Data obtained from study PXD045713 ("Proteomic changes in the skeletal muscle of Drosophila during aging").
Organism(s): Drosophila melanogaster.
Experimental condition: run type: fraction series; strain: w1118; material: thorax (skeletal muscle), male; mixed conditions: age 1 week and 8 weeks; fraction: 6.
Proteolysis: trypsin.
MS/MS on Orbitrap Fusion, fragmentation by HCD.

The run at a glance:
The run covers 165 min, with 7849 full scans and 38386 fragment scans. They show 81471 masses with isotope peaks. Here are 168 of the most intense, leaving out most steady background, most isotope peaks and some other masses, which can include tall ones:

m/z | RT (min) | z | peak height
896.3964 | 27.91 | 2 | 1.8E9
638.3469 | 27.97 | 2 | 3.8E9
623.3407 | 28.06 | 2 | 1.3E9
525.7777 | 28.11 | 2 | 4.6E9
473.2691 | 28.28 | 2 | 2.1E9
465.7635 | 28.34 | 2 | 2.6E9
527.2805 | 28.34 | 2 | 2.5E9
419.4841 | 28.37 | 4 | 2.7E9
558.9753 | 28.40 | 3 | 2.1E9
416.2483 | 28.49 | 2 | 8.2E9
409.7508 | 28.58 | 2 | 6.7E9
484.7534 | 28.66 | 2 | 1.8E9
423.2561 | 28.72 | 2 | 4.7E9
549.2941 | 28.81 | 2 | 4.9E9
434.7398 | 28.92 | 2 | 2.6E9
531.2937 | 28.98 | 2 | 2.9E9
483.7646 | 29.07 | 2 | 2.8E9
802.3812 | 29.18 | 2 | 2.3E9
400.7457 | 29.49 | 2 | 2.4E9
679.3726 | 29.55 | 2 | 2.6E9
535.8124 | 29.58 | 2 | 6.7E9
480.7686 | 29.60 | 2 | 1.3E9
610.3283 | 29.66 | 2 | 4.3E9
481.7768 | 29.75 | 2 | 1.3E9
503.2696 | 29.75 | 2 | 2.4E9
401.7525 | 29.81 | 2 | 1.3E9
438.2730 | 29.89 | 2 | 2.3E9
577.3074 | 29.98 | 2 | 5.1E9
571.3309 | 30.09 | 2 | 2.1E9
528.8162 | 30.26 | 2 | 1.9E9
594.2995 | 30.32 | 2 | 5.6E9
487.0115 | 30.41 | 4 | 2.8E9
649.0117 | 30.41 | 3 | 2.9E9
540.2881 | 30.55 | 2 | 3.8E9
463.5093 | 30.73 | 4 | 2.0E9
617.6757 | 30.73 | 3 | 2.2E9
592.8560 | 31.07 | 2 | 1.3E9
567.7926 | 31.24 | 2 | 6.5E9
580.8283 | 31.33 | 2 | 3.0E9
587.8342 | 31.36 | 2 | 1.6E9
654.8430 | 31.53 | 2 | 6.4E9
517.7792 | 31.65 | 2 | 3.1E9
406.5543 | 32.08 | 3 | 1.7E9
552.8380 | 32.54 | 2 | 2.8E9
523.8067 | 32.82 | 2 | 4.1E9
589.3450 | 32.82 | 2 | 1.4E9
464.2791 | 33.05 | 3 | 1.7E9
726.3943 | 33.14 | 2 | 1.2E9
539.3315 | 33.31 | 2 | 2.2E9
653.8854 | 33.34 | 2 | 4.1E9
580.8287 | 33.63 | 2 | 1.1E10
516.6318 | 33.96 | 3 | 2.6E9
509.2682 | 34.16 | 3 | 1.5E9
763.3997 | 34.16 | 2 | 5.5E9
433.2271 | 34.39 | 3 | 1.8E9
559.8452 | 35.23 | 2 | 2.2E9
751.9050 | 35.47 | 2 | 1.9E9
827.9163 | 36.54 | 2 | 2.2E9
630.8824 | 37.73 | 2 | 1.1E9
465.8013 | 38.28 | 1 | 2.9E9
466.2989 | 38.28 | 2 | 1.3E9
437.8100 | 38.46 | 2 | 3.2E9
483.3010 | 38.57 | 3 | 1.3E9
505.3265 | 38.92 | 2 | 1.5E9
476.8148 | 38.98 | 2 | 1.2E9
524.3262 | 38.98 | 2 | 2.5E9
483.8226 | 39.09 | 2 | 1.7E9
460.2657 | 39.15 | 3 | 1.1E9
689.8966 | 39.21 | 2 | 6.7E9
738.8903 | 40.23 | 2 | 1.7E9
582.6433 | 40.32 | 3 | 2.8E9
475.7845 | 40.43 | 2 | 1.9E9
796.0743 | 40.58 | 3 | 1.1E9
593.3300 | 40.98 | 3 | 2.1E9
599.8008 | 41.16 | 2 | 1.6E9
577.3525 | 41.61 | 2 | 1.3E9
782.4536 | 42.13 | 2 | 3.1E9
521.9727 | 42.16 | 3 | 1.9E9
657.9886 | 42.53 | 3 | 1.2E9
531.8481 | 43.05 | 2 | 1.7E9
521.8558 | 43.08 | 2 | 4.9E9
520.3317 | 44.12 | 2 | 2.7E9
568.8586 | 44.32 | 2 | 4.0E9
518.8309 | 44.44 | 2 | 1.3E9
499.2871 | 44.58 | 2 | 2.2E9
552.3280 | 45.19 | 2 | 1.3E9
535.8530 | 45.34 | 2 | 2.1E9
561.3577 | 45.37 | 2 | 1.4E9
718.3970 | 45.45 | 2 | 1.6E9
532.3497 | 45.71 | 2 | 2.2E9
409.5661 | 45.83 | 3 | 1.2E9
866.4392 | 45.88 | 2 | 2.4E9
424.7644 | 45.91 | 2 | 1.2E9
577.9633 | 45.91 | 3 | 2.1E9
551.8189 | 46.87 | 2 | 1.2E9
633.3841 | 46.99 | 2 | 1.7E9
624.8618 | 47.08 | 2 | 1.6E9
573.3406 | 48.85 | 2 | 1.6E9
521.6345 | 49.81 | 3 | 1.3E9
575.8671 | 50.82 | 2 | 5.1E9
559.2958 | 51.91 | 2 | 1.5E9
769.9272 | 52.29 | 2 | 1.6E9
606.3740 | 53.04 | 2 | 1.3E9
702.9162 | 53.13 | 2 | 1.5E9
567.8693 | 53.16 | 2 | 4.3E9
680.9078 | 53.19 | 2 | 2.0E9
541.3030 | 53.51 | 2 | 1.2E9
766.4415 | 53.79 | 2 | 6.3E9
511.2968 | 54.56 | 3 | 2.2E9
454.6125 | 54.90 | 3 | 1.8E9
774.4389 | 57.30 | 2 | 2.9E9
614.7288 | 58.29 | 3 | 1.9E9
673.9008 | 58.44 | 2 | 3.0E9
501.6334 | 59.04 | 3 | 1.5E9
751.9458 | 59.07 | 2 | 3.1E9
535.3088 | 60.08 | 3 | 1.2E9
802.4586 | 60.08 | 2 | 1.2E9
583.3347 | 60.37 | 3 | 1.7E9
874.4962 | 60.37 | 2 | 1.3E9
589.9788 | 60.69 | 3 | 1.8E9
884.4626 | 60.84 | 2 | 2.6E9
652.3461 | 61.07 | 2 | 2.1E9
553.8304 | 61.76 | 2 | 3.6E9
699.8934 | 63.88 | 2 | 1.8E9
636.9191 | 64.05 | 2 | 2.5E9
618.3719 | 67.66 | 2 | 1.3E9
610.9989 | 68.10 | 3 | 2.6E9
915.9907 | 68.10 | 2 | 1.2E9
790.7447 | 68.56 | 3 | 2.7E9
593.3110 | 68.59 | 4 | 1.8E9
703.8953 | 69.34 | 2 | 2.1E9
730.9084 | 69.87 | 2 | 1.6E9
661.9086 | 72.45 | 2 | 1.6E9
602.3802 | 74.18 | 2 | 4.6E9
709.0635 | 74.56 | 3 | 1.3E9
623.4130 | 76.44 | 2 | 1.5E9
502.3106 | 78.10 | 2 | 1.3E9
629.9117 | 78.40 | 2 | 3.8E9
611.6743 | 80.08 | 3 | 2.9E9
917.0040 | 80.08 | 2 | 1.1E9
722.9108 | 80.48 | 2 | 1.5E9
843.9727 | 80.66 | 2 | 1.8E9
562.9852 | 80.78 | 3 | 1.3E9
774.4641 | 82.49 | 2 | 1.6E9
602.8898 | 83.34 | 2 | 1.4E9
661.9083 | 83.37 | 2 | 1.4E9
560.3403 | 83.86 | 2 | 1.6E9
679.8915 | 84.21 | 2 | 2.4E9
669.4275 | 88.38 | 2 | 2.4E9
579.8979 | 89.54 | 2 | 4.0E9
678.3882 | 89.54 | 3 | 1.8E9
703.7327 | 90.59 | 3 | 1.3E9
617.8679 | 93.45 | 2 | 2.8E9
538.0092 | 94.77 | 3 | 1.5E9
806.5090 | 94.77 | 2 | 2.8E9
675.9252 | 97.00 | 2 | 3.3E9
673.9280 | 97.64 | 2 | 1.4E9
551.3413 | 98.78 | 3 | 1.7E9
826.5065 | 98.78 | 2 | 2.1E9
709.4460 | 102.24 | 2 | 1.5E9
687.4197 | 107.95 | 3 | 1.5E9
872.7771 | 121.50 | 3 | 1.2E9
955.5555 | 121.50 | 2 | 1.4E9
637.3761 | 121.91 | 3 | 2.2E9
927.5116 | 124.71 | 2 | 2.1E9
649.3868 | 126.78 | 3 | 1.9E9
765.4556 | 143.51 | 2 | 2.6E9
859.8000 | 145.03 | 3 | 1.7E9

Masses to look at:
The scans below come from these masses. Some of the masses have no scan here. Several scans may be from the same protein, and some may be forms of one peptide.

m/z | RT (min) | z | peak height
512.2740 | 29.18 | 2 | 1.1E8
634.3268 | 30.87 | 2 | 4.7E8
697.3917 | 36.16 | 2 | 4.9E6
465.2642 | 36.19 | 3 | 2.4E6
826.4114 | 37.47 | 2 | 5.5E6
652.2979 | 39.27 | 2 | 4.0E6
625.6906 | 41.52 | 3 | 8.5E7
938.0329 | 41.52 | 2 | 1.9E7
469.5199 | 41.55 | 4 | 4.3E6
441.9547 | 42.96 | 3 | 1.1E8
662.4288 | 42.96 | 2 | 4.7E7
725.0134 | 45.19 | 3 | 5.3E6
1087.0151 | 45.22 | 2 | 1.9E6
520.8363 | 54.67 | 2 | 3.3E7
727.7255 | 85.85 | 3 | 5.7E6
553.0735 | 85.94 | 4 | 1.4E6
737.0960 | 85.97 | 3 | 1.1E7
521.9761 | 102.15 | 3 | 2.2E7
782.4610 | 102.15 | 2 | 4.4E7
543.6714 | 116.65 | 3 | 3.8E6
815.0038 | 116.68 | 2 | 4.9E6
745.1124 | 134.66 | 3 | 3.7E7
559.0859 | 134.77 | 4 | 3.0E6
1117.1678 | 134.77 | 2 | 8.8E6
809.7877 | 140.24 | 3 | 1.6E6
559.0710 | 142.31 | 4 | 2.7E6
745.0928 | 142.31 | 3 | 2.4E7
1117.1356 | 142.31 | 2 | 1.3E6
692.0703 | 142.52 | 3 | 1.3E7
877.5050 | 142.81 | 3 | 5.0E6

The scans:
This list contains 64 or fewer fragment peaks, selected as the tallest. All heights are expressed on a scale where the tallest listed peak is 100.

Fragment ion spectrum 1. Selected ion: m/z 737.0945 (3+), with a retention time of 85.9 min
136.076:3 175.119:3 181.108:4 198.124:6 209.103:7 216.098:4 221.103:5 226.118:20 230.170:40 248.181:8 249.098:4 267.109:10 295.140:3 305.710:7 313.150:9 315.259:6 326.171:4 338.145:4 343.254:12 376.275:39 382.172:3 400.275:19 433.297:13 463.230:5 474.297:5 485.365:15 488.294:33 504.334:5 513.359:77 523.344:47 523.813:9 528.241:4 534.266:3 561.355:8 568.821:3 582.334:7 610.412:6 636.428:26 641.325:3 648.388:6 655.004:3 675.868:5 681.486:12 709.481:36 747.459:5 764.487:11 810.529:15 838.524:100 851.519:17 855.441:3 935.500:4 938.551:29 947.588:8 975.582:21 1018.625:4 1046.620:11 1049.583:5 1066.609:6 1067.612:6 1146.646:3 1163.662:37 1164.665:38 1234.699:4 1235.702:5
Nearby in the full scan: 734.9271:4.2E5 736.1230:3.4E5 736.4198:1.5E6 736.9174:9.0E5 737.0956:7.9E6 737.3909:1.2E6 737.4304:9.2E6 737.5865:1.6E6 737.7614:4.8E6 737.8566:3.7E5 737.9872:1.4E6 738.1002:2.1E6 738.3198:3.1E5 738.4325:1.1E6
Peak identities:
ion	m/z
y(1)	376.275
y(2)	523.344
y(3)	636.428
y(4)	764.487
y(5)	851.519
y(6)	938.551
y(7)	1066.609
y(8)	1163.662
y(8) 2+	582.334
y(9)	1234.699
b(1)	343.254
b(2)	400.275
b(3)	513.359
b(4)	610.412
b(5)	709.481
b(6)	838.524
b(7)	975.582
b(7) 2+	488.294
b(8)	1046.620
b(8) 2+	523.813
y(4)-NH3	747.459
y(7)-NH3	1049.583
a(1)	315.259
a(3)	485.365
a(5)	681.486
a(6)	810.529
a(7)	947.588
a(8)	1018.625
internal HA-CO	181.108
internal PQ-CO	198.124
internal HA	209.103
internal QS	216.098
internal PQ	226.118
internal EH-H2O	249.098
internal EH	267.109
internal PQS-H2O	295.140
internal PQS	313.150
internal PVE	326.171
internal EHA	338.145
internal PVEH	463.230
internal PQSSQ	528.241
internal PVEHA	534.266
internal PQSSQL	641.325
intact tag	230.170
y(7) iso1	1067.612
y(8) iso1	1164.665
y(9) iso1	1235.702
Likeliest peptide: (tmt)-LGLPVEHAPQSSQLFK(tmt) 0.99
Source protein: Protein stoned-B (stnB, Q24212)

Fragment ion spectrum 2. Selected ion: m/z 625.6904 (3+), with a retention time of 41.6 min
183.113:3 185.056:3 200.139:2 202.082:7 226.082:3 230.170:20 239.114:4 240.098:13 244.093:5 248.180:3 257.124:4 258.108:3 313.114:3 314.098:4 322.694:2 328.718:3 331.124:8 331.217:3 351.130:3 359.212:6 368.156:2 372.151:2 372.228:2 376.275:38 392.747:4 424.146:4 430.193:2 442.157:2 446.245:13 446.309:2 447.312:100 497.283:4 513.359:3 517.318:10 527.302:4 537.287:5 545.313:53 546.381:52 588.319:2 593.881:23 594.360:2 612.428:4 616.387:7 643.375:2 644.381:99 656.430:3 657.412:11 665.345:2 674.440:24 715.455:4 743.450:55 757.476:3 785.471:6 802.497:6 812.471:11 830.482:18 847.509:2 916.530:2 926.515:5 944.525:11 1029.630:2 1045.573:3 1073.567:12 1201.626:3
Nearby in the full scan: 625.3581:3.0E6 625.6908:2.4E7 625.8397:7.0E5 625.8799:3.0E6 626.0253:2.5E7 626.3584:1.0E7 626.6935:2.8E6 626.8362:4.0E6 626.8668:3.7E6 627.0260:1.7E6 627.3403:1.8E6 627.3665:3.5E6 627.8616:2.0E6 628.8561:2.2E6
Peak identities:
ion	m/z
y(1)	376.275
y(2)	447.312
y(3)	546.381
y(4)	674.440
y(5)	802.497
b(1)	359.212
b(2)	446.245
b(3)	545.313
b(4)	644.381
b(5)	743.450
b(6)	830.482
b(7)	944.525
b(8)	1073.567
b(9)	1201.626
y(4)-H2O	656.430
y(4)-NH3	657.412
y(5)-NH3	785.471
b(3)-H2O	527.302
b(6)-H2O	812.471
b(7)-H2O	926.515
a(1)	331.217
a(3)	517.318
a(4)	616.387
a(5)	715.455
a(7)	916.530
a(8)	1045.573
internal SN	202.082
internal NE-H2O	226.082
internal EQ-H2O	240.098
internal NE	244.093
internal QQ	257.124
internal EQ	258.108
internal SNE-H2O	313.114
internal SNE	331.124
internal NEQ	372.151
internal VSNE	430.193
intact tag	230.170
Likeliest peptide: (tmt)-ESVVVSNEQQVAK(tmt) 0.99
Source protein: F-actin-capping protein subunit alpha (cpa, Q9W2N0)

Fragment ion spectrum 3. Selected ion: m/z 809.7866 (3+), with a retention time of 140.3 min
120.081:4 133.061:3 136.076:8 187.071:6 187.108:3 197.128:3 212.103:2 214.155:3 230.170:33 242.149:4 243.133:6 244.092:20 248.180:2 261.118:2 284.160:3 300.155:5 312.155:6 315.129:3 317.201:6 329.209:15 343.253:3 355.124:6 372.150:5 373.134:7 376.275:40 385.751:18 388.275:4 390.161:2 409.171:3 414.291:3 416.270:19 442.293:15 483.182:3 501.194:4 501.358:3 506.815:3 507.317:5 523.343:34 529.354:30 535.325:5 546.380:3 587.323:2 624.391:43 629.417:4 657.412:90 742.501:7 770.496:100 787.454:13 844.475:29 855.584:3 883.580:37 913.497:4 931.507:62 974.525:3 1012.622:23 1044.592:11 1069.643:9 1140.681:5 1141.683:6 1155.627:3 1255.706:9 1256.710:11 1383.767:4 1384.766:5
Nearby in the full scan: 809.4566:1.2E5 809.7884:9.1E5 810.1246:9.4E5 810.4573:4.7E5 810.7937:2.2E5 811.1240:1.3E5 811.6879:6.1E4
Peak identities:
ion	m/z
y(1)	376.275
y(2)	523.343
y(3)	624.391
y(4)	787.454
y(5)	844.475
y(6)	931.507
y(7)	1044.592
b(1)	317.201
b(2)	416.270
b(3)	529.354
b(4)	657.412
b(5)	770.496
b(6)	883.580
b(7)	1012.622
b(8)	1069.643
b(9)	1140.681
b(10)	1255.706
b(11)	1383.767
y(6)-H2O	913.497
y(8)-NH3	1155.627
a(2)	388.275
a(3)	501.358
a(4)	629.417
a(5)	742.501
a(6)	855.584
internal EG	187.071
internal IQ-CO	214.155
internal IQ	242.149
internal IE	243.133
internal DQ	244.092
internal IEG	300.155
internal ADQ	315.129
internal GADQ	372.150
internal EGAD	373.134
internal SGYT	409.171
Imm-F	120.081
Imm-Y	136.076
intact tag	230.170
b(9) iso1	1141.683
b(10) iso1	1256.710
b(11) iso1	1384.766
Likeliest peptide: (tmt)-SVIQLIEGADQISGYTFK(tmt) 0.99
Source protein: Inositol-1-monophosphatase (CG17028-RA, H0RNG2)

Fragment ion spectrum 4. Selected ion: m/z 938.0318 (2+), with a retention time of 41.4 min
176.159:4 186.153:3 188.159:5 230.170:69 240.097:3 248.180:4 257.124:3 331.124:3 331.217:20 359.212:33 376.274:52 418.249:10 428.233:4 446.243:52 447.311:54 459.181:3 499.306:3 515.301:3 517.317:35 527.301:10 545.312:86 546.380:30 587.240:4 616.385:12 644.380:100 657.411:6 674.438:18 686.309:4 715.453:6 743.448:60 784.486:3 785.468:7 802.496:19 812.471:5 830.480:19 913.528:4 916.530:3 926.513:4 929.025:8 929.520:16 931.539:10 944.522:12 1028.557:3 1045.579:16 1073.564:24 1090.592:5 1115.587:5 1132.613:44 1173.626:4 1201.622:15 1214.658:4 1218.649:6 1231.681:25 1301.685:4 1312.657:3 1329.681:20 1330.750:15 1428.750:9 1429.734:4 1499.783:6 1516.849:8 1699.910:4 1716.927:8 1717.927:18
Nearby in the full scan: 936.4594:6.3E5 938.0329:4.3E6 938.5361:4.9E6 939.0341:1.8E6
Same neutral mass as scan 2, at another charge and at about the same time. The peaks in common include scan 2's b(7), b(8), b(9), y(1), y(2), y(3), y(4) and y(5).
Peak identities:
ion	m/z
y(1)	376.274
y(2)	447.311
y(3)	546.380
y(4)	674.438
y(5)	802.496
y(6)	931.539
y(7)	1045.579
y(8)	1132.613
y(9)	1231.681
y(10)	1330.750
y(12)	1516.849
b(1)	359.212
b(2)	446.243
b(3)	545.312
b(4)	644.380
b(5)	743.448
b(6)	830.480
b(7)	944.522
b(8)	1073.564
b(9)	1201.622
b(10)	1329.681
b(11)	1428.750
b(12)	1499.783
y(4)-NH3	657.411
y(5)-NH3	785.468
y(6)-H2O	913.528
y(7)-NH3	1028.557
y(8)-NH3	1115.587
y(9)-NH3	1214.658
b(2)-H2O	428.233
b(3)-H2O	527.301
b(6)-H2O	812.471
b(7)-H2O	926.513
b(10)-NH3	1312.657
a(1)	331.217
a(2)	418.249
a(3)	517.317
a(4)	616.385
a(5)	715.453
a(7)	916.530
a(9)	1173.626
a(10)	1301.685
precursor-H2O 2+	929.025
precursor-NH3 2+	929.520
internal QQ	257.124
internal SNE	331.124
internal SNEQ	459.181
intact tag	230.170
Likeliest peptide: (tmt)-ESVVVSNEQQVAK(tmt) 0.99
Source protein: F-actin-capping protein subunit alpha (cpa, Q9W2N0)

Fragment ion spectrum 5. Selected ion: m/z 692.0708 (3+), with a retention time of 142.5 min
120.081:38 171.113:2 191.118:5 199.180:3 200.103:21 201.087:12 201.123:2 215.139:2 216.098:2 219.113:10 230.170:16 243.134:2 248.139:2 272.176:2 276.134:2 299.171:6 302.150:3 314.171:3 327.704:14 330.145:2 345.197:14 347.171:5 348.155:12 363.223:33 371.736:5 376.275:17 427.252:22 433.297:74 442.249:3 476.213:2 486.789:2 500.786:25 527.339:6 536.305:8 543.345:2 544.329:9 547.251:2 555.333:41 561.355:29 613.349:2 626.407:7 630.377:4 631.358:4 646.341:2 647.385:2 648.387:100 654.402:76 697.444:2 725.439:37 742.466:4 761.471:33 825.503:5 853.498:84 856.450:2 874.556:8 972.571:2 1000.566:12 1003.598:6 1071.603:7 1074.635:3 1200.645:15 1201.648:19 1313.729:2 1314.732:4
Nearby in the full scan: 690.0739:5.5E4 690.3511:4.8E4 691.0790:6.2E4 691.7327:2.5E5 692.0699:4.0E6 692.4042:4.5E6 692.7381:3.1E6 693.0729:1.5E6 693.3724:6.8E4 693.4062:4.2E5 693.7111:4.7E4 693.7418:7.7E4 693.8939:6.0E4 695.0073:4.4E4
Peak identities:
ion	m/z
y(1)	376.275
y(2)	433.297
y(3)	561.355
y(4)	648.387
y(5)	761.471
y(6)	874.556
y(7)	1003.598
y(8)	1074.635
b(1)	345.197
b(2)	442.249
b(3)	555.333
b(4)	654.402
b(5)	725.439
b(6)	853.498
b(7)	1000.566
b(8)	1071.603
b(9)	1200.645
b(10)	1313.729
y(3)-H2O	543.345
y(3)-NH3	544.329
y(4)-H2O	630.377
y(4)-NH3	631.358
a(3)	527.339
a(4)	626.407
a(5)	697.444
a(6)	825.503
a(7)	972.571
internal VA	171.113
internal FA-CO	191.118
internal AQ	200.103
internal AE	201.087
internal IS	201.123
internal EL-CO	215.139
internal SQ	216.098
internal FA	219.113
internal EL	243.134
internal QF-CO	248.139
internal QF	276.134
internal VAQ	299.171
internal AEL	314.171
internal FAE-H2O	330.145
internal AQF	347.171
internal FAE	348.155
internal AELI	427.252
internal QFAE	476.213
Imm-F	120.081
intact tag	230.170
b(9) iso1	1201.648
Likeliest peptide: (tmt)-DPIVAQFAELISQGK(tmt) 0.99
Source protein: EG:22E5.5 protein (EG:22E5.5, Q7K7B5)

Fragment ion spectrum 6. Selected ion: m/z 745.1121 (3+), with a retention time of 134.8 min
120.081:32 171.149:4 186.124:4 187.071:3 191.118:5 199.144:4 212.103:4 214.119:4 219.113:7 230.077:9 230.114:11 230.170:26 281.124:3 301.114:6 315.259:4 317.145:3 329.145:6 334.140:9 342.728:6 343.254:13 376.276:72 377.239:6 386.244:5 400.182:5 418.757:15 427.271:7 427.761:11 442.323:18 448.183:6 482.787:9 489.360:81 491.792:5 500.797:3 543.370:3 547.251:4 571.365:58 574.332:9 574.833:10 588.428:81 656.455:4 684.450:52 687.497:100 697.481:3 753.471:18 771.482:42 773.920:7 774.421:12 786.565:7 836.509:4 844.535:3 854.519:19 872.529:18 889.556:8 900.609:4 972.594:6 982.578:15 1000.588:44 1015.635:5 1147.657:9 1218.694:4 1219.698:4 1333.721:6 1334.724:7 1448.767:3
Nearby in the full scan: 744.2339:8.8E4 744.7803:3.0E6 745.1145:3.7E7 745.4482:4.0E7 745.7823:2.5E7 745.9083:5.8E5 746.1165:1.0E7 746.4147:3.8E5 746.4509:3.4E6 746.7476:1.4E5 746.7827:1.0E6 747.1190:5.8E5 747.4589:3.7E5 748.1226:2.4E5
Peak identities:
ion	m/z
y(1)	376.276
y(2)	489.360
y(3)	588.428
y(4)	687.497
y(5)	786.565
y(6)	900.609
y(7)	1015.635
b(1)	343.254
b(2)	442.323
b(3)	571.365
b(4)	684.450
b(5)	771.482
b(6)	872.529
b(7)	1000.588
b(8)	1147.657
b(9)	1218.694
b(10)	1333.721
b(5)-H2O	753.471
b(6)-H2O	854.519
b(7)-H2O	982.578
a(1)	315.259
a(3)	543.370
a(4)	656.455
a(6)	844.535
a(7)	972.594
internal VV-CO	171.149
internal NV-CO	186.124
internal AD	187.071
internal FA-CO	191.118
internal VV	199.144
internal TQ-H2O	212.103
internal NV	214.119
internal FA	219.113
internal DN	230.077
internal TQ	230.114
internal ADN	301.114
internal STQ	317.145
internal DNV	329.145
internal FAD	334.140
internal ADNV	400.182
internal FADN	448.183
Imm-F	120.081
intact tag	230.170
b(9) iso1	1219.698
b(10) iso1	1334.724
Likeliest peptide: (tmt)-LVELSTQFADNVVVLK(tmt) 0.99
Source protein: Thioredoxin-2 (Trx2, Q9V429)

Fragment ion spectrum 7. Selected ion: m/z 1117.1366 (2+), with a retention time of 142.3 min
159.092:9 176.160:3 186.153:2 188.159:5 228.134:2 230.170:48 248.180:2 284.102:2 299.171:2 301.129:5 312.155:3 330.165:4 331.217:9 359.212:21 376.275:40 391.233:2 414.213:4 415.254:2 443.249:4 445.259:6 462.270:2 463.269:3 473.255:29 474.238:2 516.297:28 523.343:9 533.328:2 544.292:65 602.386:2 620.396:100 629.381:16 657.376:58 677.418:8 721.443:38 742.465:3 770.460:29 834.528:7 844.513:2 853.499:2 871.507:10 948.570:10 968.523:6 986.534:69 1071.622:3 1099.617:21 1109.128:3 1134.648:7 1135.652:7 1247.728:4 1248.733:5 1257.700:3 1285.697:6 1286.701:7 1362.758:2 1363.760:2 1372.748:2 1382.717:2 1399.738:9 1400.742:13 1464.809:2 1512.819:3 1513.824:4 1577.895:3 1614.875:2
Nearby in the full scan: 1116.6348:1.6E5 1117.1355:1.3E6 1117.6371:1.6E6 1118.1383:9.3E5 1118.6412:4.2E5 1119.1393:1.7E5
Peak identities:
ion	m/z
y(1)	376.275
y(2)	523.343
y(3)	620.396
y(4)	721.443
y(5)	834.528
y(6)	948.570
y(7)	1134.648
y(8)	1247.728
y(9)	1362.758
b(1)	359.212
b(2)	473.255
b(3)	544.292
b(4)	657.376
b(5)	770.460
b(6)	871.507
b(7)	986.534
b(8)	1099.617
b(9)	1285.697
b(10)	1399.738
b(11)	1512.819
y(3)-H2O	602.386
b(6)-H2O	853.499
b(7)-H2O	968.523
b(10)-NH3	1382.717
a(1)	331.217
a(2)	445.259
a(3)	516.297
a(4)	629.381
a(5)	742.465
a(8)	1071.622
a(9)	1257.700
internal NI	228.134
internal NAI	299.171
internal WN	301.129
internal LTD-H2O	312.155
internal LTD	330.165
internal IWN	414.213
internal ILTD	443.249
Imm-W	159.092
intact tag	230.170
y(7) iso1	1135.652
y(8) iso1	1248.733
b(9) iso1	1286.701
y(9) iso1	1363.760
b(10) iso1	1400.742
b(11) iso1	1513.824
Likeliest peptide: (tmt)-ENAILTDIWNITPFK(tmt) 0.99
Source protein: LD10016p (Dmel\CG2004, Q9W3C3)

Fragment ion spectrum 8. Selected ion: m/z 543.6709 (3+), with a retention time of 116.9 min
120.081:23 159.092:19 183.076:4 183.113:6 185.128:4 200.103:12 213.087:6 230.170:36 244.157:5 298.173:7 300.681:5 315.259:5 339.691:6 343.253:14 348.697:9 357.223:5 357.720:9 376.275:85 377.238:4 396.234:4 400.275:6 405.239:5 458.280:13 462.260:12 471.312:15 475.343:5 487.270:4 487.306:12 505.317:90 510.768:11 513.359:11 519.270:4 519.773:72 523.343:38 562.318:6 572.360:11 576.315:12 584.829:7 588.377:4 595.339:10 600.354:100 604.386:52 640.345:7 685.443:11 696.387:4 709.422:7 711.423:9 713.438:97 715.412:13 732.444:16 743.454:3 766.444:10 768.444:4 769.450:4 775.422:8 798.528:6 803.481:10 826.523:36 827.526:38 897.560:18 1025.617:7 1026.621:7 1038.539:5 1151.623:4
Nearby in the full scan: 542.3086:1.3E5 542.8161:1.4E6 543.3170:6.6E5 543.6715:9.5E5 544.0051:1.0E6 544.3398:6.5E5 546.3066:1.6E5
Peak identities:
ion	m/z
y(1)	376.275
y(2)	505.317
y(3)	604.386
y(4)	732.444
y(5)	803.481
b(1)	343.253
b(2)	471.312
b(3)	600.354
b(4)	713.438
b(5)	826.523
b(6)	897.560
b(7)	1025.617
y(2)-H2O	487.306
y(2)-H2O 2+	244.157
y(4)-NH3	715.412
y(4)-H2O 2+	357.720
a(1)	315.259
a(3)	572.360
a(4)	685.443
a(5)	798.528
internal LA	185.128
internal AQ	200.103
intact tag	230.170
b(7) iso1	1026.621
Likeliest peptide: (tmt)-LQELLAQVEK(tmt) 0.99
Source protein: Trafficking protein particle complex subunit (Trs23, Q9VLI9)

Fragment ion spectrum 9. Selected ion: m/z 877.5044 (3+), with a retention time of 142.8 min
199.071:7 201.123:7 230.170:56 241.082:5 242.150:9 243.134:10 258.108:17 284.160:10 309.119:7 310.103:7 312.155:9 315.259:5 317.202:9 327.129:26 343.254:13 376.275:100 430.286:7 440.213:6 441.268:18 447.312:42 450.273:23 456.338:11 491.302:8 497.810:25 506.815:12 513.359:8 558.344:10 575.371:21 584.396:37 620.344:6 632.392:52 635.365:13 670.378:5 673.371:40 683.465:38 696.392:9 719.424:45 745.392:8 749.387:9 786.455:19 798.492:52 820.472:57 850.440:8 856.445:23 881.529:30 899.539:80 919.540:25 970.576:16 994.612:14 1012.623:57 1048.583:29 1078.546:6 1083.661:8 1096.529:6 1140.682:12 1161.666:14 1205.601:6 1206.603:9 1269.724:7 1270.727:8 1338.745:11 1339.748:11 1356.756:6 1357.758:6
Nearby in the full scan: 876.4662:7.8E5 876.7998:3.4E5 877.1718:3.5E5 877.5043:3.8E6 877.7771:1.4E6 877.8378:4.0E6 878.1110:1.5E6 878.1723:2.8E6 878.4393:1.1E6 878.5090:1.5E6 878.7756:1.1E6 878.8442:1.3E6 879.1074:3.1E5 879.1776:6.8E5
Peak identities:
ion	m/z
y(1)	376.275
y(2)	447.312
y(3)	575.371
y(4)	632.392
y(5)	719.424
y(6)	820.472
y(7)	919.540
y(8)	1048.583
y(9)	1161.666
b(1)	343.254
b(2)	456.338
b(3)	513.359
b(4)	584.396
b(5)	683.465
b(6)	798.492
b(7)	899.539
b(8)	1012.623
b(9)	1140.682
b(10)	1269.724
b(11)	1356.756
y(2)-NH3	430.286
y(3)-NH3	558.344
b(7)-H2O	881.529
b(8)-H2O	994.612
b(11)-H2O	1338.745
a(1)	315.259
internal SL	201.123
internal LQ	242.150
internal IE	243.134
internal QE	258.108
intact tag	230.170
b(10) iso1	1270.727
b(11)-H2O iso1	1339.748
b(11) iso1	1357.758
Likeliest peptide: (tmt)-ILGAVDTLQESLIEVTSGQAK(tmt) 0.99
Source protein: Protein stoned-B (stnB, Q24212)

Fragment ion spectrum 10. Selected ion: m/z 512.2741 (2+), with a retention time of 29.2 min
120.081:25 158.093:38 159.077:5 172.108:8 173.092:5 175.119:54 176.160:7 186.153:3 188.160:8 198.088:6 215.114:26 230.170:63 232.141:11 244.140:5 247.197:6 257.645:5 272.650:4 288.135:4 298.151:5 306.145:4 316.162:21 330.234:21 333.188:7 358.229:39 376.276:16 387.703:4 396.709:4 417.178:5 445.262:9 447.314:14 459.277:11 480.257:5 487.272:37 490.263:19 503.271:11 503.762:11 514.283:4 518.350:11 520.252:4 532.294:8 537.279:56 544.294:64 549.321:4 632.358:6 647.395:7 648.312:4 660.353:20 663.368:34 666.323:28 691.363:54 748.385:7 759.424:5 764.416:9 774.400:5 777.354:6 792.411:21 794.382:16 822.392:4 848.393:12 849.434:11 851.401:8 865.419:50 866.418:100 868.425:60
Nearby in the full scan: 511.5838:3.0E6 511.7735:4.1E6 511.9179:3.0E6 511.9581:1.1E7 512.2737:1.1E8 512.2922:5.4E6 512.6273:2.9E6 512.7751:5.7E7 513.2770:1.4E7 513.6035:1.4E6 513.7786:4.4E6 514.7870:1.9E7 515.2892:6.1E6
Peak identities:
ion	m/z
y(1)	175.119
y(2)	232.141
y(3)	333.188
y(4)	480.257
y(5)	537.279
y(6)	666.323
b(1)	358.229
b(2)	487.272
b(3)	544.294
b(4)	691.363
b(5)	792.411
b(6)	849.434
y(1)-NH3	158.093
y(2)-NH3	215.114
y(3)-NH3	316.162
y(5)-NH3	520.252
y(6)-H2O	648.312
b(5)-H2O	774.400
a(1)	330.234
a(2)	459.277
a(4)	663.368
a(5)	764.416
precursor-H2O 2+	503.271
precursor-NH3 2+	503.762
internal TG	159.077
internal GFT-H2O	288.135
internal GFT	306.145
Imm-F	120.081
intact tag	230.170
Likeliest peptide: (tmt)-QEGFTGR 0.99
Source protein: EG:22E5.5 protein (EG:22E5.5, Q7K7B5)

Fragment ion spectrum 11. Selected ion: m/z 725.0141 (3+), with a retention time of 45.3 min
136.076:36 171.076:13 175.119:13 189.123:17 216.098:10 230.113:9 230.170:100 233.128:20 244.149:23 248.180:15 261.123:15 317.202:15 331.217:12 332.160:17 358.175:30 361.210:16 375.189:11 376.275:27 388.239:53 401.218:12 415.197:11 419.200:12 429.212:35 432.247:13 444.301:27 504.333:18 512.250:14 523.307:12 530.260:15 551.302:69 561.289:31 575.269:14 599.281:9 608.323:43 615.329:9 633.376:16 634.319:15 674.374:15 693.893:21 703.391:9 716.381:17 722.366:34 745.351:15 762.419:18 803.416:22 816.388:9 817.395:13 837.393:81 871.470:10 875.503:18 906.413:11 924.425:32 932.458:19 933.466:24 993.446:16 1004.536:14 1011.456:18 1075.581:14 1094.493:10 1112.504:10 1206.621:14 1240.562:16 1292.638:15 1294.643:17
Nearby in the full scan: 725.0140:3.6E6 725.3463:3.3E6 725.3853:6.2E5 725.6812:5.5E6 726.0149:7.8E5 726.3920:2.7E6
Peak identities:
ion	m/z
y(2)	189.123
y(9)	933.466
b(1)	317.202
b(2)	388.239
b(3)	551.302
b(4)	608.323
b(5)	722.366
b(6)	837.393
b(7)	924.425
b(8)	1011.456
b(9)	1112.504
b(10)	1240.562
b(7)-H2O	906.413
b(8)-H2O	993.446
b(9)-H2O	1094.493
a(3)	523.307
internal PYA	332.160
internal PPY	358.175
internal PPYA	429.212
internal PPYAT	530.260
Imm-Y	136.076
intact tag	230.170
Likeliest peptide: (tmt)-SAYGNDSSTQPPYATSQAV 0.99
Source protein: Heterogeneous nuclear ribonucleoprotein 27C (Hrb27C, P48809)

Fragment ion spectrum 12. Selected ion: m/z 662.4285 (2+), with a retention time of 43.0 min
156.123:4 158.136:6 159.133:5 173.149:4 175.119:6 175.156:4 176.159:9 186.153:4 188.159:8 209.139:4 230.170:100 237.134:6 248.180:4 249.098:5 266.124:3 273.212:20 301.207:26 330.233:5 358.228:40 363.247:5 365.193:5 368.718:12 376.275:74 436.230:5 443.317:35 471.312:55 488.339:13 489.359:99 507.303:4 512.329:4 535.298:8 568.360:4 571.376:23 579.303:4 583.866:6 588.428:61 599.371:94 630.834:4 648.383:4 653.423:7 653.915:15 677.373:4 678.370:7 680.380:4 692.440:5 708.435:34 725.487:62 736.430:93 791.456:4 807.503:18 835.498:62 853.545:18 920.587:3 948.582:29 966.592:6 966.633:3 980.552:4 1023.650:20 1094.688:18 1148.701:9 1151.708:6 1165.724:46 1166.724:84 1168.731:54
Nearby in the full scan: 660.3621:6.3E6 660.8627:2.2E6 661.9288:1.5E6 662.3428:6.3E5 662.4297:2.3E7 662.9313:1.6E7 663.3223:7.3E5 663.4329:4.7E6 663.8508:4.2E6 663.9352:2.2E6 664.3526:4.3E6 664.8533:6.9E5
Peak identities:
ion	m/z
y(1)	376.275
y(2)	489.359
y(3)	588.428
y(4)	725.487
y(4) 2+	363.247
y(5)	853.545
y(6)	966.633
y(7)	1023.650
y(7) 2+	512.329
b(1)	301.207
b(2)	358.228
b(3)	471.312
b(4)	599.371
b(5)	736.430
b(5) 2+	368.718
b(6)	835.498
b(7)	948.582
a(1)	273.212
a(2)	330.233
a(3)	443.317
a(4)	571.376
a(5)	708.435
a(6)	807.503
a(7)	920.587
precursor-H2O 2+	653.423
precursor-NH3 2+	653.915
internal HV-CO	209.139
internal HV	237.134
internal QH	266.124
internal QHV	365.193
internal GLQH	436.230
intact tag	230.170
Likeliest peptide: (tmt)-AGLQHVLK(tmt) 0.99
Source protein: Pyridoxal phosphate homeostasis protein (Dmel\CG1983, Q9VA97)

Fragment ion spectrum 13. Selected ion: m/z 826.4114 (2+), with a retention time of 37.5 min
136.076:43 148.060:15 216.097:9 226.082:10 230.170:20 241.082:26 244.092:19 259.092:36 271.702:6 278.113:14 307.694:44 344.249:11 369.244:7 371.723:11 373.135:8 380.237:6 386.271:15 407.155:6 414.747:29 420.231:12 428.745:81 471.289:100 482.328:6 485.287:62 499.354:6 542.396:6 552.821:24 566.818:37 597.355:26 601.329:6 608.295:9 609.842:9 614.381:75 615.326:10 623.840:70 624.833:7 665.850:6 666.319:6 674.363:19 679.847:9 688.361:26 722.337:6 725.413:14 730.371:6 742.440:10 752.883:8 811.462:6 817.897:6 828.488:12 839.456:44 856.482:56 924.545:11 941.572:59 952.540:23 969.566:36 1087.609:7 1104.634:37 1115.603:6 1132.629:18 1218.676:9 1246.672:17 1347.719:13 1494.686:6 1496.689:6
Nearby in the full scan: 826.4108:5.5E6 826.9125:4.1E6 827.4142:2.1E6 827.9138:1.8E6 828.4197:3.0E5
Peak identities:
ion	m/z
y(1)	148.060
b(1)	386.271
b(2)	499.354
b(3)	614.381
b(4)	742.440
b(5)	856.482
b(5) 2+	428.745
b(6)	969.566
b(6) 2+	485.287
b(7)	1132.629
b(7) 2+	566.818
b(8)	1246.672
b(8) 2+	623.840
b(9) 2+	688.361
b(10) 2+	752.883
y(2)-H2O	259.092
b(2)-NH3	482.328
b(3)-NH3	597.355
b(4)-NH3	725.413
b(5)-NH3	839.456
b(5)-NH3 2+	420.231
b(6)-NH3	952.540
b(7)-NH3	1115.603
b(8)-NH3 2+	615.326
b(9)-NH3 2+	679.847
a(5)	828.488
a(6)	941.572
a(7)	1104.634
a(8)	1218.676
precursor-NH3 2+	817.897
internal DQ-CO	216.097
internal DQ	244.092
internal YN	278.113
internal NEE	373.135
internal YNE	407.155
Imm-Y	136.076
intact tag	230.170
Likeliest peptide: (tmt)-RLDQNLYNEEE 0.99
Source protein: Microtubule-associated protein (tau, A0A6H2EDU2)

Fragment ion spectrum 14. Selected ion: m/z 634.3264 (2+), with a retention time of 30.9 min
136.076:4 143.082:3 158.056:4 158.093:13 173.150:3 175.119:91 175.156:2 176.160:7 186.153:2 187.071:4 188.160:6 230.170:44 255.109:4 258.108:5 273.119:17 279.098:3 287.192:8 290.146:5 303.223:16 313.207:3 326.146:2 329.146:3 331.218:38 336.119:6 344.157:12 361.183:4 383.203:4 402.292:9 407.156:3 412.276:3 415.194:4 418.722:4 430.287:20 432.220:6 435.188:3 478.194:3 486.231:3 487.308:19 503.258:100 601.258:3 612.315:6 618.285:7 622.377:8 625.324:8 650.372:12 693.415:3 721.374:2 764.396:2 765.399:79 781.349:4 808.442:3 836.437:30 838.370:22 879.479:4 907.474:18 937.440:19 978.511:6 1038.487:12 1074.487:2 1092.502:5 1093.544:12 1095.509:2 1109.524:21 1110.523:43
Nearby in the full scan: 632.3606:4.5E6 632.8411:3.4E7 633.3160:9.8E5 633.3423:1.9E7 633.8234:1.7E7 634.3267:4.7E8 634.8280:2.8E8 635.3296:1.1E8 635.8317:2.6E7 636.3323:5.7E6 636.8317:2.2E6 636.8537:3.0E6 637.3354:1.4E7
Peak identities:
ion	m/z
y(1)	175.119
y(2)	290.146
y(3)	361.183
y(4)	432.220
y(5)	503.258
y(6)	618.285
y(7)	781.349
y(8)	838.370
y(9)	937.440
b(1)	331.218
b(2)	430.287
b(3)	487.308
b(4)	650.372
b(5)	765.399
b(6)	836.437
b(7)	907.474
b(8)	978.511
b(9)	1093.544
y(1)-NH3	158.093
y(2)-NH3	273.119
y(3)-NH3	344.157
y(4)-NH3	415.194
y(5)-NH3	486.231
y(6)-NH3	601.258
b(2)-H2O	412.276
a(1)	303.223
a(2)	402.292
a(4)	622.377
a(6)	808.442
a(7)	879.479
precursor-H2O 2+	625.324
internal AA	143.082
internal DA	187.071
internal DAA	258.108
internal YD	279.098
internal DAAA	329.146
internal GYD	336.119
internal GYDA	407.156
internal VGYD	435.188
Imm-Y	136.076
intact tag	230.170
Likeliest peptide: (tmt)-TVGYDAAADR 0.99
Source protein: Serpin, putative (Spn43Ab, Q9U5W8)

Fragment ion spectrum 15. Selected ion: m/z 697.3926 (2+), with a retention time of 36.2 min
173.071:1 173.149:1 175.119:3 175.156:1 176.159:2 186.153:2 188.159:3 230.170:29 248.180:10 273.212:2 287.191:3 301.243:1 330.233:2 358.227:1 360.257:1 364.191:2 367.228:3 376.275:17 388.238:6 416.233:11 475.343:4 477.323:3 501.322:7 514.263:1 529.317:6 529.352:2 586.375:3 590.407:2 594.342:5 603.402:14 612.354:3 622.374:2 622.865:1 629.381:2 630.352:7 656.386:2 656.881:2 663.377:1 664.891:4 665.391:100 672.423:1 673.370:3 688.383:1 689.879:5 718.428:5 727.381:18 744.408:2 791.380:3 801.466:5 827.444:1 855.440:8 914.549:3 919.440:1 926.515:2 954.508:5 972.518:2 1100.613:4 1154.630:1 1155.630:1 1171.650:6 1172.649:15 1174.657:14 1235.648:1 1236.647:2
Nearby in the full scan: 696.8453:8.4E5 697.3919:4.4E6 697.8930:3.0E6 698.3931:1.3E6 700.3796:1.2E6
Peak identities:
ion	m/z
y(1)	376.275
y(2)	475.343
y(3)	603.402
y(4)	718.428
b(1)	287.191
b(2)	416.233
b(3)	529.317
b(5)	791.380
b(6)	919.440
y(3)-NH3	586.375
y(5)-CH4SO	801.466
y(6)-CH4SO	914.549
b(4)-CH4SO	612.354
b(5)-CH4SO	727.381
b(6)-CH4SO	855.440
b(7)-CH4SO	954.508
a(2)	388.238
a(3)	501.322
precursor-CH4SO 2+	665.391
precursor-H2O 2+	688.383
intact tag	230.170
Likeliest peptide: (tmt)-GELM(ox)DQVK(tmt) 0.99
Source protein: Mitochondrial import inner membrane translocase subunit (Dmel\CG34132, Q0E8V7)

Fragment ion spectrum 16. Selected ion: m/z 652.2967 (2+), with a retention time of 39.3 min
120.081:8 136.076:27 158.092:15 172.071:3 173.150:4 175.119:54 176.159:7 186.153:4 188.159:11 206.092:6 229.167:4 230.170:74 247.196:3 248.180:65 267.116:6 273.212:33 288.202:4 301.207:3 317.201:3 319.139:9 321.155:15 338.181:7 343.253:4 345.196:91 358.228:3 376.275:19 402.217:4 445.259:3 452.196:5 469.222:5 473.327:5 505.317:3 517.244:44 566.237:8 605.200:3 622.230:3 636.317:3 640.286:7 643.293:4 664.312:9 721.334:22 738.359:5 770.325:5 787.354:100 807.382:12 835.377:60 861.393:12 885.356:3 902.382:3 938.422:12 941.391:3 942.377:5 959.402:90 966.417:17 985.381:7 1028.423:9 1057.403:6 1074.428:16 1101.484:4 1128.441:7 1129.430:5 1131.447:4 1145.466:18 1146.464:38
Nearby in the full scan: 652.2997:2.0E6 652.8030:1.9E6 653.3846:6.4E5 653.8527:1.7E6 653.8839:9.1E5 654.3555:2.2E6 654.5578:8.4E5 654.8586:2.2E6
Peak identities:
ion	m/z
y(1)	175.119
y(2)	338.181
y(3)	469.222
y(5)	640.286
y(6)	787.354
y(7)	902.382
y(8)	959.402
b(1)	345.196
b(2)	402.217
b(3)	517.244
b(4)	664.312
b(5)	721.334
b(6)	835.377
b(7)	966.417
y(1)-NH3	158.092
y(2)-NH3	321.155
y(3)-NH3	452.196
y(4)-NH3	566.237
y(6)-NH3	770.325
y(7)-NH3	885.356
y(8)-H2O	941.391
y(8)-NH3	942.377
a(1)	317.201
a(4)	636.317
a(6)	807.382
a(7)	938.422
precursor-H2O 2+	643.293
internal GN	172.071
internal FGN	319.139
Imm-F	120.081
Imm-Y	136.076
intact tag	230.170
Likeliest peptide: (tmt)-DGDFGNMYR 0.90
Source protein: Serpin, putative (Spn43Ab, Q9U5W8)

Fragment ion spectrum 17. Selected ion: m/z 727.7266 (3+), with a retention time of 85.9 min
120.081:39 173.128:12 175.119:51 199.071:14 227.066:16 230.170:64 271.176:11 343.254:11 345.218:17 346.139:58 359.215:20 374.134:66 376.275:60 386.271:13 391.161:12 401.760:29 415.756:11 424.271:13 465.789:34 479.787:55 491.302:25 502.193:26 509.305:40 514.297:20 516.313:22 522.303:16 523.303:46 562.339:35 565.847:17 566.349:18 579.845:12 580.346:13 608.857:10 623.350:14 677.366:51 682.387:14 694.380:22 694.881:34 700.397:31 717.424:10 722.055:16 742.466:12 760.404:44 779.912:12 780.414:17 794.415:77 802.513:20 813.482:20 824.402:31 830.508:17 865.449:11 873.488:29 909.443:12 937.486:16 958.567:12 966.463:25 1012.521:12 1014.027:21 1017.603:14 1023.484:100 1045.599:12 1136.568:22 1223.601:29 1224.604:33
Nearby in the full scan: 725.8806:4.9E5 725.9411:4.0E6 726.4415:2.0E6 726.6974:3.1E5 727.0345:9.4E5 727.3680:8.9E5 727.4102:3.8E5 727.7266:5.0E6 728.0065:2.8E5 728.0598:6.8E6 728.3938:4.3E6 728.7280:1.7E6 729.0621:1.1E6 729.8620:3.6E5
Peak identities:
ion	m/z
y(1)	175.119
y(4)	522.303
y(5)	623.350
y(7)	794.415
y(8)	909.443
y(9)	966.463
y(10)	1023.484
y(11)	1136.568
y(12)	1223.601
b(1)	386.271
b(4)	717.424
b(4) 2+	359.215
b(5)	830.508
b(5) 2+	415.756
b(6)	958.567
b(6) 2+	479.787
b(7)	1045.599
b(7) 2+	523.303
b(8) 2+	579.845
b(11) 2+	694.380
b(13) 2+	779.912
y(2)-NH3	271.176
b(2)-NH3	516.313
b(4)-NH3	700.397
b(5)-NH3	813.482
b(7)-H2O 2+	514.297
a(5)	802.513
a(7)	1017.603
precursor-NH3 3+	722.055
Imm-F	120.081
intact tag	230.170
b(8) 2+ iso1	580.346
b(11) 2+ iso1	694.881
b(13) 2+ iso1	780.414
y(12) iso1	1224.604
Likeliest peptide: (tmt)-RFPSLQSLGGDGNTSFLR 0.99
Source protein: Ankyrin 2, isoform AB (Ank2, A0A9F2H0Y4)

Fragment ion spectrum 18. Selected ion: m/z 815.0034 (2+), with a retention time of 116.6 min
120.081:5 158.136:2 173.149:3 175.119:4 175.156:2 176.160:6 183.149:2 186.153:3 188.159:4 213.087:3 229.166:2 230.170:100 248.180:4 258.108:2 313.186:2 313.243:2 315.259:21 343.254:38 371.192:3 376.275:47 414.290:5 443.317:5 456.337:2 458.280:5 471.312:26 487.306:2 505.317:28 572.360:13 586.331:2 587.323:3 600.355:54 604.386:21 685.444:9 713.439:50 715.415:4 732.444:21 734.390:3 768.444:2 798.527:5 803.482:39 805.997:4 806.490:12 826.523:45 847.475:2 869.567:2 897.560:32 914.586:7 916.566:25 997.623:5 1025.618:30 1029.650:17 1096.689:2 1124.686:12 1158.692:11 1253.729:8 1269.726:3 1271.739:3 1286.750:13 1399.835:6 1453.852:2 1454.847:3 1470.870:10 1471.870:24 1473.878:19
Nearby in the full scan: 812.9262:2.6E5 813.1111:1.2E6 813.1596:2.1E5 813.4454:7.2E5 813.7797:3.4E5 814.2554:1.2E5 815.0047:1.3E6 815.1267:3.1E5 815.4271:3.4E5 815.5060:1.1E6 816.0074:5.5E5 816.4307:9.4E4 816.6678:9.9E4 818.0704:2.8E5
The same neutral mass as scan 8, at another charge and at about the same time. The peaks in common include that scan's b(5), b(6), b(7), y(1), y(2), y(3), y(4) and y(5).
Peak identities:
ion	m/z
y(1)	376.275
y(2)	505.317
y(3)	604.386
y(4)	732.444
y(5)	803.482
y(6)	916.566
y(7)	1029.650
y(8)	1158.692
y(9)	1286.750
b(1)	343.254
b(2)	471.312
b(3)	600.355
b(4)	713.439
b(5)	826.523
b(6)	897.560
b(7)	1025.618
b(8)	1124.686
b(9)	1253.729
y(2)-H2O	487.306
y(4)-NH3	715.415
y(9)-NH3	1269.726
a(1)	315.259
a(2)	443.317
a(3)	572.360
a(4)	685.444
a(5)	798.527
a(6)	869.567
a(7)	997.623
a(8)	1096.689
precursor-H2O 2+	805.997
precursor-NH3 2+	806.490
internal QE	258.108
internal LAQ	313.186
internal QEL	371.192
intact tag	230.170
Likeliest peptide: (tmt)-LQELLAQVEK(tmt) 0.99
Source protein: Trafficking protein particle complex subunit (Trs23, Q9VLI9)

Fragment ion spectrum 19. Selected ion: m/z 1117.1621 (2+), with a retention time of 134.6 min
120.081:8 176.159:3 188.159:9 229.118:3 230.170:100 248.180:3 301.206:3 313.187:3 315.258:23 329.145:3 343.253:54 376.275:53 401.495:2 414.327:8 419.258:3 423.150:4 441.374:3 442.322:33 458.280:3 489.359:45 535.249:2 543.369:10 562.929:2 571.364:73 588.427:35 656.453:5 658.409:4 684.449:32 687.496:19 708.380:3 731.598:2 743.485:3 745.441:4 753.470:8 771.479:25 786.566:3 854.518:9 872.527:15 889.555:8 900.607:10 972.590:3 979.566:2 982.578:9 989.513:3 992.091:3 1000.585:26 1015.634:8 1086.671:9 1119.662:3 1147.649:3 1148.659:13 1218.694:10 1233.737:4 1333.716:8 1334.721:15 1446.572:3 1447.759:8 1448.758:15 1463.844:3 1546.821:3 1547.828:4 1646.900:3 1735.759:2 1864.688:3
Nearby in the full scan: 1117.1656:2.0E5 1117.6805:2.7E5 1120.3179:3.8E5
The same neutral mass as scan 6, in a different charge state and at about the same time. The peaks in common include that scan's b(10), y(1), y(2), y(3), y(4), y(5), y(6) and y(7).
Peak identities:
ion	m/z
y(1)	376.275
y(2)	489.359
y(3)	588.427
y(4)	687.496
y(5)	786.566
y(6)	900.607
y(7)	1015.634
y(8)	1086.671
y(9)	1233.737
b(1)	343.253
b(2)	442.322
b(3)	571.364
b(4)	684.449
b(5)	771.479
b(6)	872.527
b(7)	1000.585
b(8)	1147.649
b(9)	1218.694
b(10)	1333.716
b(11)	1447.759
b(12)	1546.821
b(5)-H2O	753.470
b(6)-H2O	854.518
b(7)-H2O	982.578
a(1)	315.258
a(2)	414.327
a(3)	543.369
a(4)	656.453
a(5)	743.485
a(7)	972.590
a(8)	1119.662
internal VE	229.118
internal NVV	313.187
internal DNV	329.145
Imm-F	120.081
intact tag	230.170
b(12) iso1	1547.828
Likeliest peptide: (tmt)-LVELSTQFADNVVVLK(tmt) 0.99
Source protein: Thioredoxin-2 (Trx2, Q9V429)

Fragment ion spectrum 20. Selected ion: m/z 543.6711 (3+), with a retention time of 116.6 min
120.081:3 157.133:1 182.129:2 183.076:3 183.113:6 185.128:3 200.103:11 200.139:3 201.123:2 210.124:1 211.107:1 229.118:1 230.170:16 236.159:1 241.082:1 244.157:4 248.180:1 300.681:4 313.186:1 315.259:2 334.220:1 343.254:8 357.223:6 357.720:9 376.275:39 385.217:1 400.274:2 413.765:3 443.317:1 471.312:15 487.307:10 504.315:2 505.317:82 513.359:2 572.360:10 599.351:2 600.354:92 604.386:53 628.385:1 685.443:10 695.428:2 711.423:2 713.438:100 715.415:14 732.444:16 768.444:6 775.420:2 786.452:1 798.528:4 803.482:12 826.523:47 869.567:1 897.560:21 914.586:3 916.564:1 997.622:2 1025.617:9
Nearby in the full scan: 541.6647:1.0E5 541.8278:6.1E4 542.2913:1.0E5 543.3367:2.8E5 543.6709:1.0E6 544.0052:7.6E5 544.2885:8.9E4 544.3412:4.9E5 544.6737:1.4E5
The same precursor as scan 8 and at about the same time. The peaks in common include that scan's b(5), b(6), b(7), y(1), y(2), y(3), y(4) and y(5).
Peak identities:
ion	m/z
y(1)	376.275
y(2)	505.317
y(3)	604.386
y(4)	732.444
y(5)	803.482
y(6)	916.564
b(1)	343.254
b(2)	471.312
b(3)	600.354
b(4)	713.438
b(5)	826.523
b(6)	897.560
b(7)	1025.617
y(2)-H2O	487.307
y(2)-H2O 2+	244.157
y(4)-NH3	715.415
y(4)-H2O 2+	357.720
y(5)-NH3	786.452
b(4)-H2O	695.428
a(1)	315.259
a(2)	443.317
a(3)	572.360
a(4)	685.443
a(5)	798.528
a(6)	869.567
a(7)	997.622
internal LA-CO	157.133
internal LA	185.128
internal AQ	200.103
internal VE-CO	201.123
internal VE-H2O	211.107
internal VE	229.118
internal LAQ	313.186
intact tag	230.170
Likeliest peptide: (tmt)-LQELLAQVEK(tmt) 0.99
Source protein: Trafficking protein particle complex subunit (Trs23, Q9VLI9)

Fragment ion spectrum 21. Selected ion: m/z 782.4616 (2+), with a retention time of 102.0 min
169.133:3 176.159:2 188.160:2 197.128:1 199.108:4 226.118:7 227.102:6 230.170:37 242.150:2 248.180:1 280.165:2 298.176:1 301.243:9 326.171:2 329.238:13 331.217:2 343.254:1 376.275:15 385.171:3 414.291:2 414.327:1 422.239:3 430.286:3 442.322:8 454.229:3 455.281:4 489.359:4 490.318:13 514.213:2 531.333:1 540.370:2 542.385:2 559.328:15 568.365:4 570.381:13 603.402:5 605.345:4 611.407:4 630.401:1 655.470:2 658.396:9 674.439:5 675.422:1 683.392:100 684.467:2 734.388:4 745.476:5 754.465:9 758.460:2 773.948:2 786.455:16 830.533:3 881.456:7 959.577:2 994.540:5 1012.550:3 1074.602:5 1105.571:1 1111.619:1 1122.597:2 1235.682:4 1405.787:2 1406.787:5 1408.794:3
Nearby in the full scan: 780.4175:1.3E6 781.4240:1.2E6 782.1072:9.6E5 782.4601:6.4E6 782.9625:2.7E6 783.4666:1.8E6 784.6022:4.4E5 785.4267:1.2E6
Peak identities:
ion	m/z
y(1)	376.275
y(2)	490.318
y(3)	605.345
y(4)	734.388
y(5)	881.456
y(6)	994.540
y(7)	1122.597
y(8)	1235.682
b(1)	329.238
b(2)	442.322
b(3)	570.381
b(5)	830.533
b(6)	959.577
b(7)	1074.602
y(7)-NH3	1105.571
a(1)	301.243
a(2)	414.327
a(3)	542.385
precursor-NH3 2+	773.948
intact tag	230.170
Likeliest peptide: (tmt)-VLQLFEDNK(tmt) 0.99
Source protein: EG:22E5.5 protein (EG:22E5.5, Q7K7B5)

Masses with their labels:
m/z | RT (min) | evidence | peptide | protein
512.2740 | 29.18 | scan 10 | (tmt)-QEGFTGR | EG:22E5.5
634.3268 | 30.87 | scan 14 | (tmt)-TVGYDAAADR | Spn43Ab
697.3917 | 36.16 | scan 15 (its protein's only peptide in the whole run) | (tmt)-GELM(ox)DQVK(tmt) | Mitochondrial import inner membrane translocase subunit (Q0E8V7) (rests on one peptide)
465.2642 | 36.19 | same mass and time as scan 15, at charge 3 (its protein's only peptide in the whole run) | (tmt)-GELM(ox)DQVK(tmt) | Mitochondrial import inner membrane translocase subunit (Q0E8V7) (rests on one peptide)
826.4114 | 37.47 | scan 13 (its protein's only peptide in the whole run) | (tmt)-RLDQNLYNEEE | tau (rests on one peptide)
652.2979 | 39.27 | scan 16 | (tmt)-DGDFGNMYR | Spn43Ab
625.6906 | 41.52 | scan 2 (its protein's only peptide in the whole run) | (tmt)-ESVVVSNEQQVAK(tmt) | cpa (rests on one peptide)
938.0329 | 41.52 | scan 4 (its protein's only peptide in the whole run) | (tmt)-ESVVVSNEQQVAK(tmt) | cpa (rests on one peptide)
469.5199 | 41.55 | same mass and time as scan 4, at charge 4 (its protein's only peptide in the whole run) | (tmt)-ESVVVSNEQQVAK(tmt) | cpa (rests on one peptide)
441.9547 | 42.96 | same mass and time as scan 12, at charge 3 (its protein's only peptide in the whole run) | (tmt)-AGLQHVLK(tmt) | Pyridoxal phosphate homeostasis protein (Q9VA97) (rests on one peptide)
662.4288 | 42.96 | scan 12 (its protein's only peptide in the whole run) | (tmt)-AGLQHVLK(tmt) | Pyridoxal phosphate homeostasis protein (Q9VA97) (rests on one peptide)
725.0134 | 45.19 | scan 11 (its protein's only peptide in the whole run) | (tmt)-SAYGNDSSTQPPYATSQAV | Hrb27C (rests on one peptide)
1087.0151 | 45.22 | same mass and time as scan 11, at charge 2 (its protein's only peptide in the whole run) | (tmt)-SAYGNDSSTQPPYATSQAV | Hrb27C (rests on one peptide)
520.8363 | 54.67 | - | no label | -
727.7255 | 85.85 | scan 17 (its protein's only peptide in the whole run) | (tmt)-RFPSLQSLGGDGNTSFLR | Ank2 (rests on one peptide)
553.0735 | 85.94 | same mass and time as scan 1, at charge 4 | (tmt)-LGLPVEHAPQSSQLFK(tmt) | stnB
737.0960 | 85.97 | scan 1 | (tmt)-LGLPVEHAPQSSQLFK(tmt) | stnB
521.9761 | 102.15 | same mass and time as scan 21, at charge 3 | (tmt)-VLQLFEDNK(tmt) | EG:22E5.5
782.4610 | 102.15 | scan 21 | (tmt)-VLQLFEDNK(tmt) | EG:22E5.5
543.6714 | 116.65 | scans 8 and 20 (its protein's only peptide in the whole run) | (tmt)-LQELLAQVEK(tmt) | Trs23 (rests on one peptide)
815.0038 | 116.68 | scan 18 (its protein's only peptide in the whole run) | (tmt)-LQELLAQVEK(tmt) | Trs23 (rests on one peptide)
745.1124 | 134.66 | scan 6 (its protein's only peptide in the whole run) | (tmt)-LVELSTQFADNVVVLK(tmt) | Trx2 (rests on one peptide)
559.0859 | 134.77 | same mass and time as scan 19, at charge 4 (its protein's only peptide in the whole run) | (tmt)-LVELSTQFADNVVVLK(tmt) | Trx2 (rests on one peptide)
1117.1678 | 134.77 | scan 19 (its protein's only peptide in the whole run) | (tmt)-LVELSTQFADNVVVLK(tmt) | Trx2 (rests on one peptide)
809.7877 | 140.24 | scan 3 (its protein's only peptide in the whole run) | (tmt)-SVIQLIEGADQISGYTFK(tmt) | Inositol-1-monophosphatase (H0RNG2) (rests on one peptide)
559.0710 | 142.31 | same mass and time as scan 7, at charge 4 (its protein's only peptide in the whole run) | (tmt)-ENAILTDIWNITPFK(tmt) | LD10016p (Q9W3C3) (rests on one peptide)
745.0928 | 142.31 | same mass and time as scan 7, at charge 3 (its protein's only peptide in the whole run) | (tmt)-ENAILTDIWNITPFK(tmt) | LD10016p (Q9W3C3) (rests on one peptide)
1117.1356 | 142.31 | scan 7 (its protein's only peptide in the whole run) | (tmt)-ENAILTDIWNITPFK(tmt) | LD10016p (Q9W3C3) (rests on one peptide)
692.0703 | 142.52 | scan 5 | (tmt)-DPIVAQFAELISQGK(tmt) | EG:22E5.5
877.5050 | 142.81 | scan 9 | (tmt)-ILGAVDTLQESLIEVTSGQAK(tmt) | stnB

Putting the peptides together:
- Scans 1 and 9: 2 peptides of Protein stoned-B (stnB, Q24212). These scans cover residues 856-871 and 1104-1124 of its 1262 residues.
- Scans 5, 10 and 21: 3 peptides of EG:22E5.5 protein (EG:22E5.5, Q7K7B5). These scans cover residues 272-278, 438-446 and 623-637 of its 665 residues.
- Scans 14 and 16: 2 peptides of Serpin, putative (Spn43Ab, Q9U5W8). These scans cover residues 20-29 and 315-323 of its 393 residues.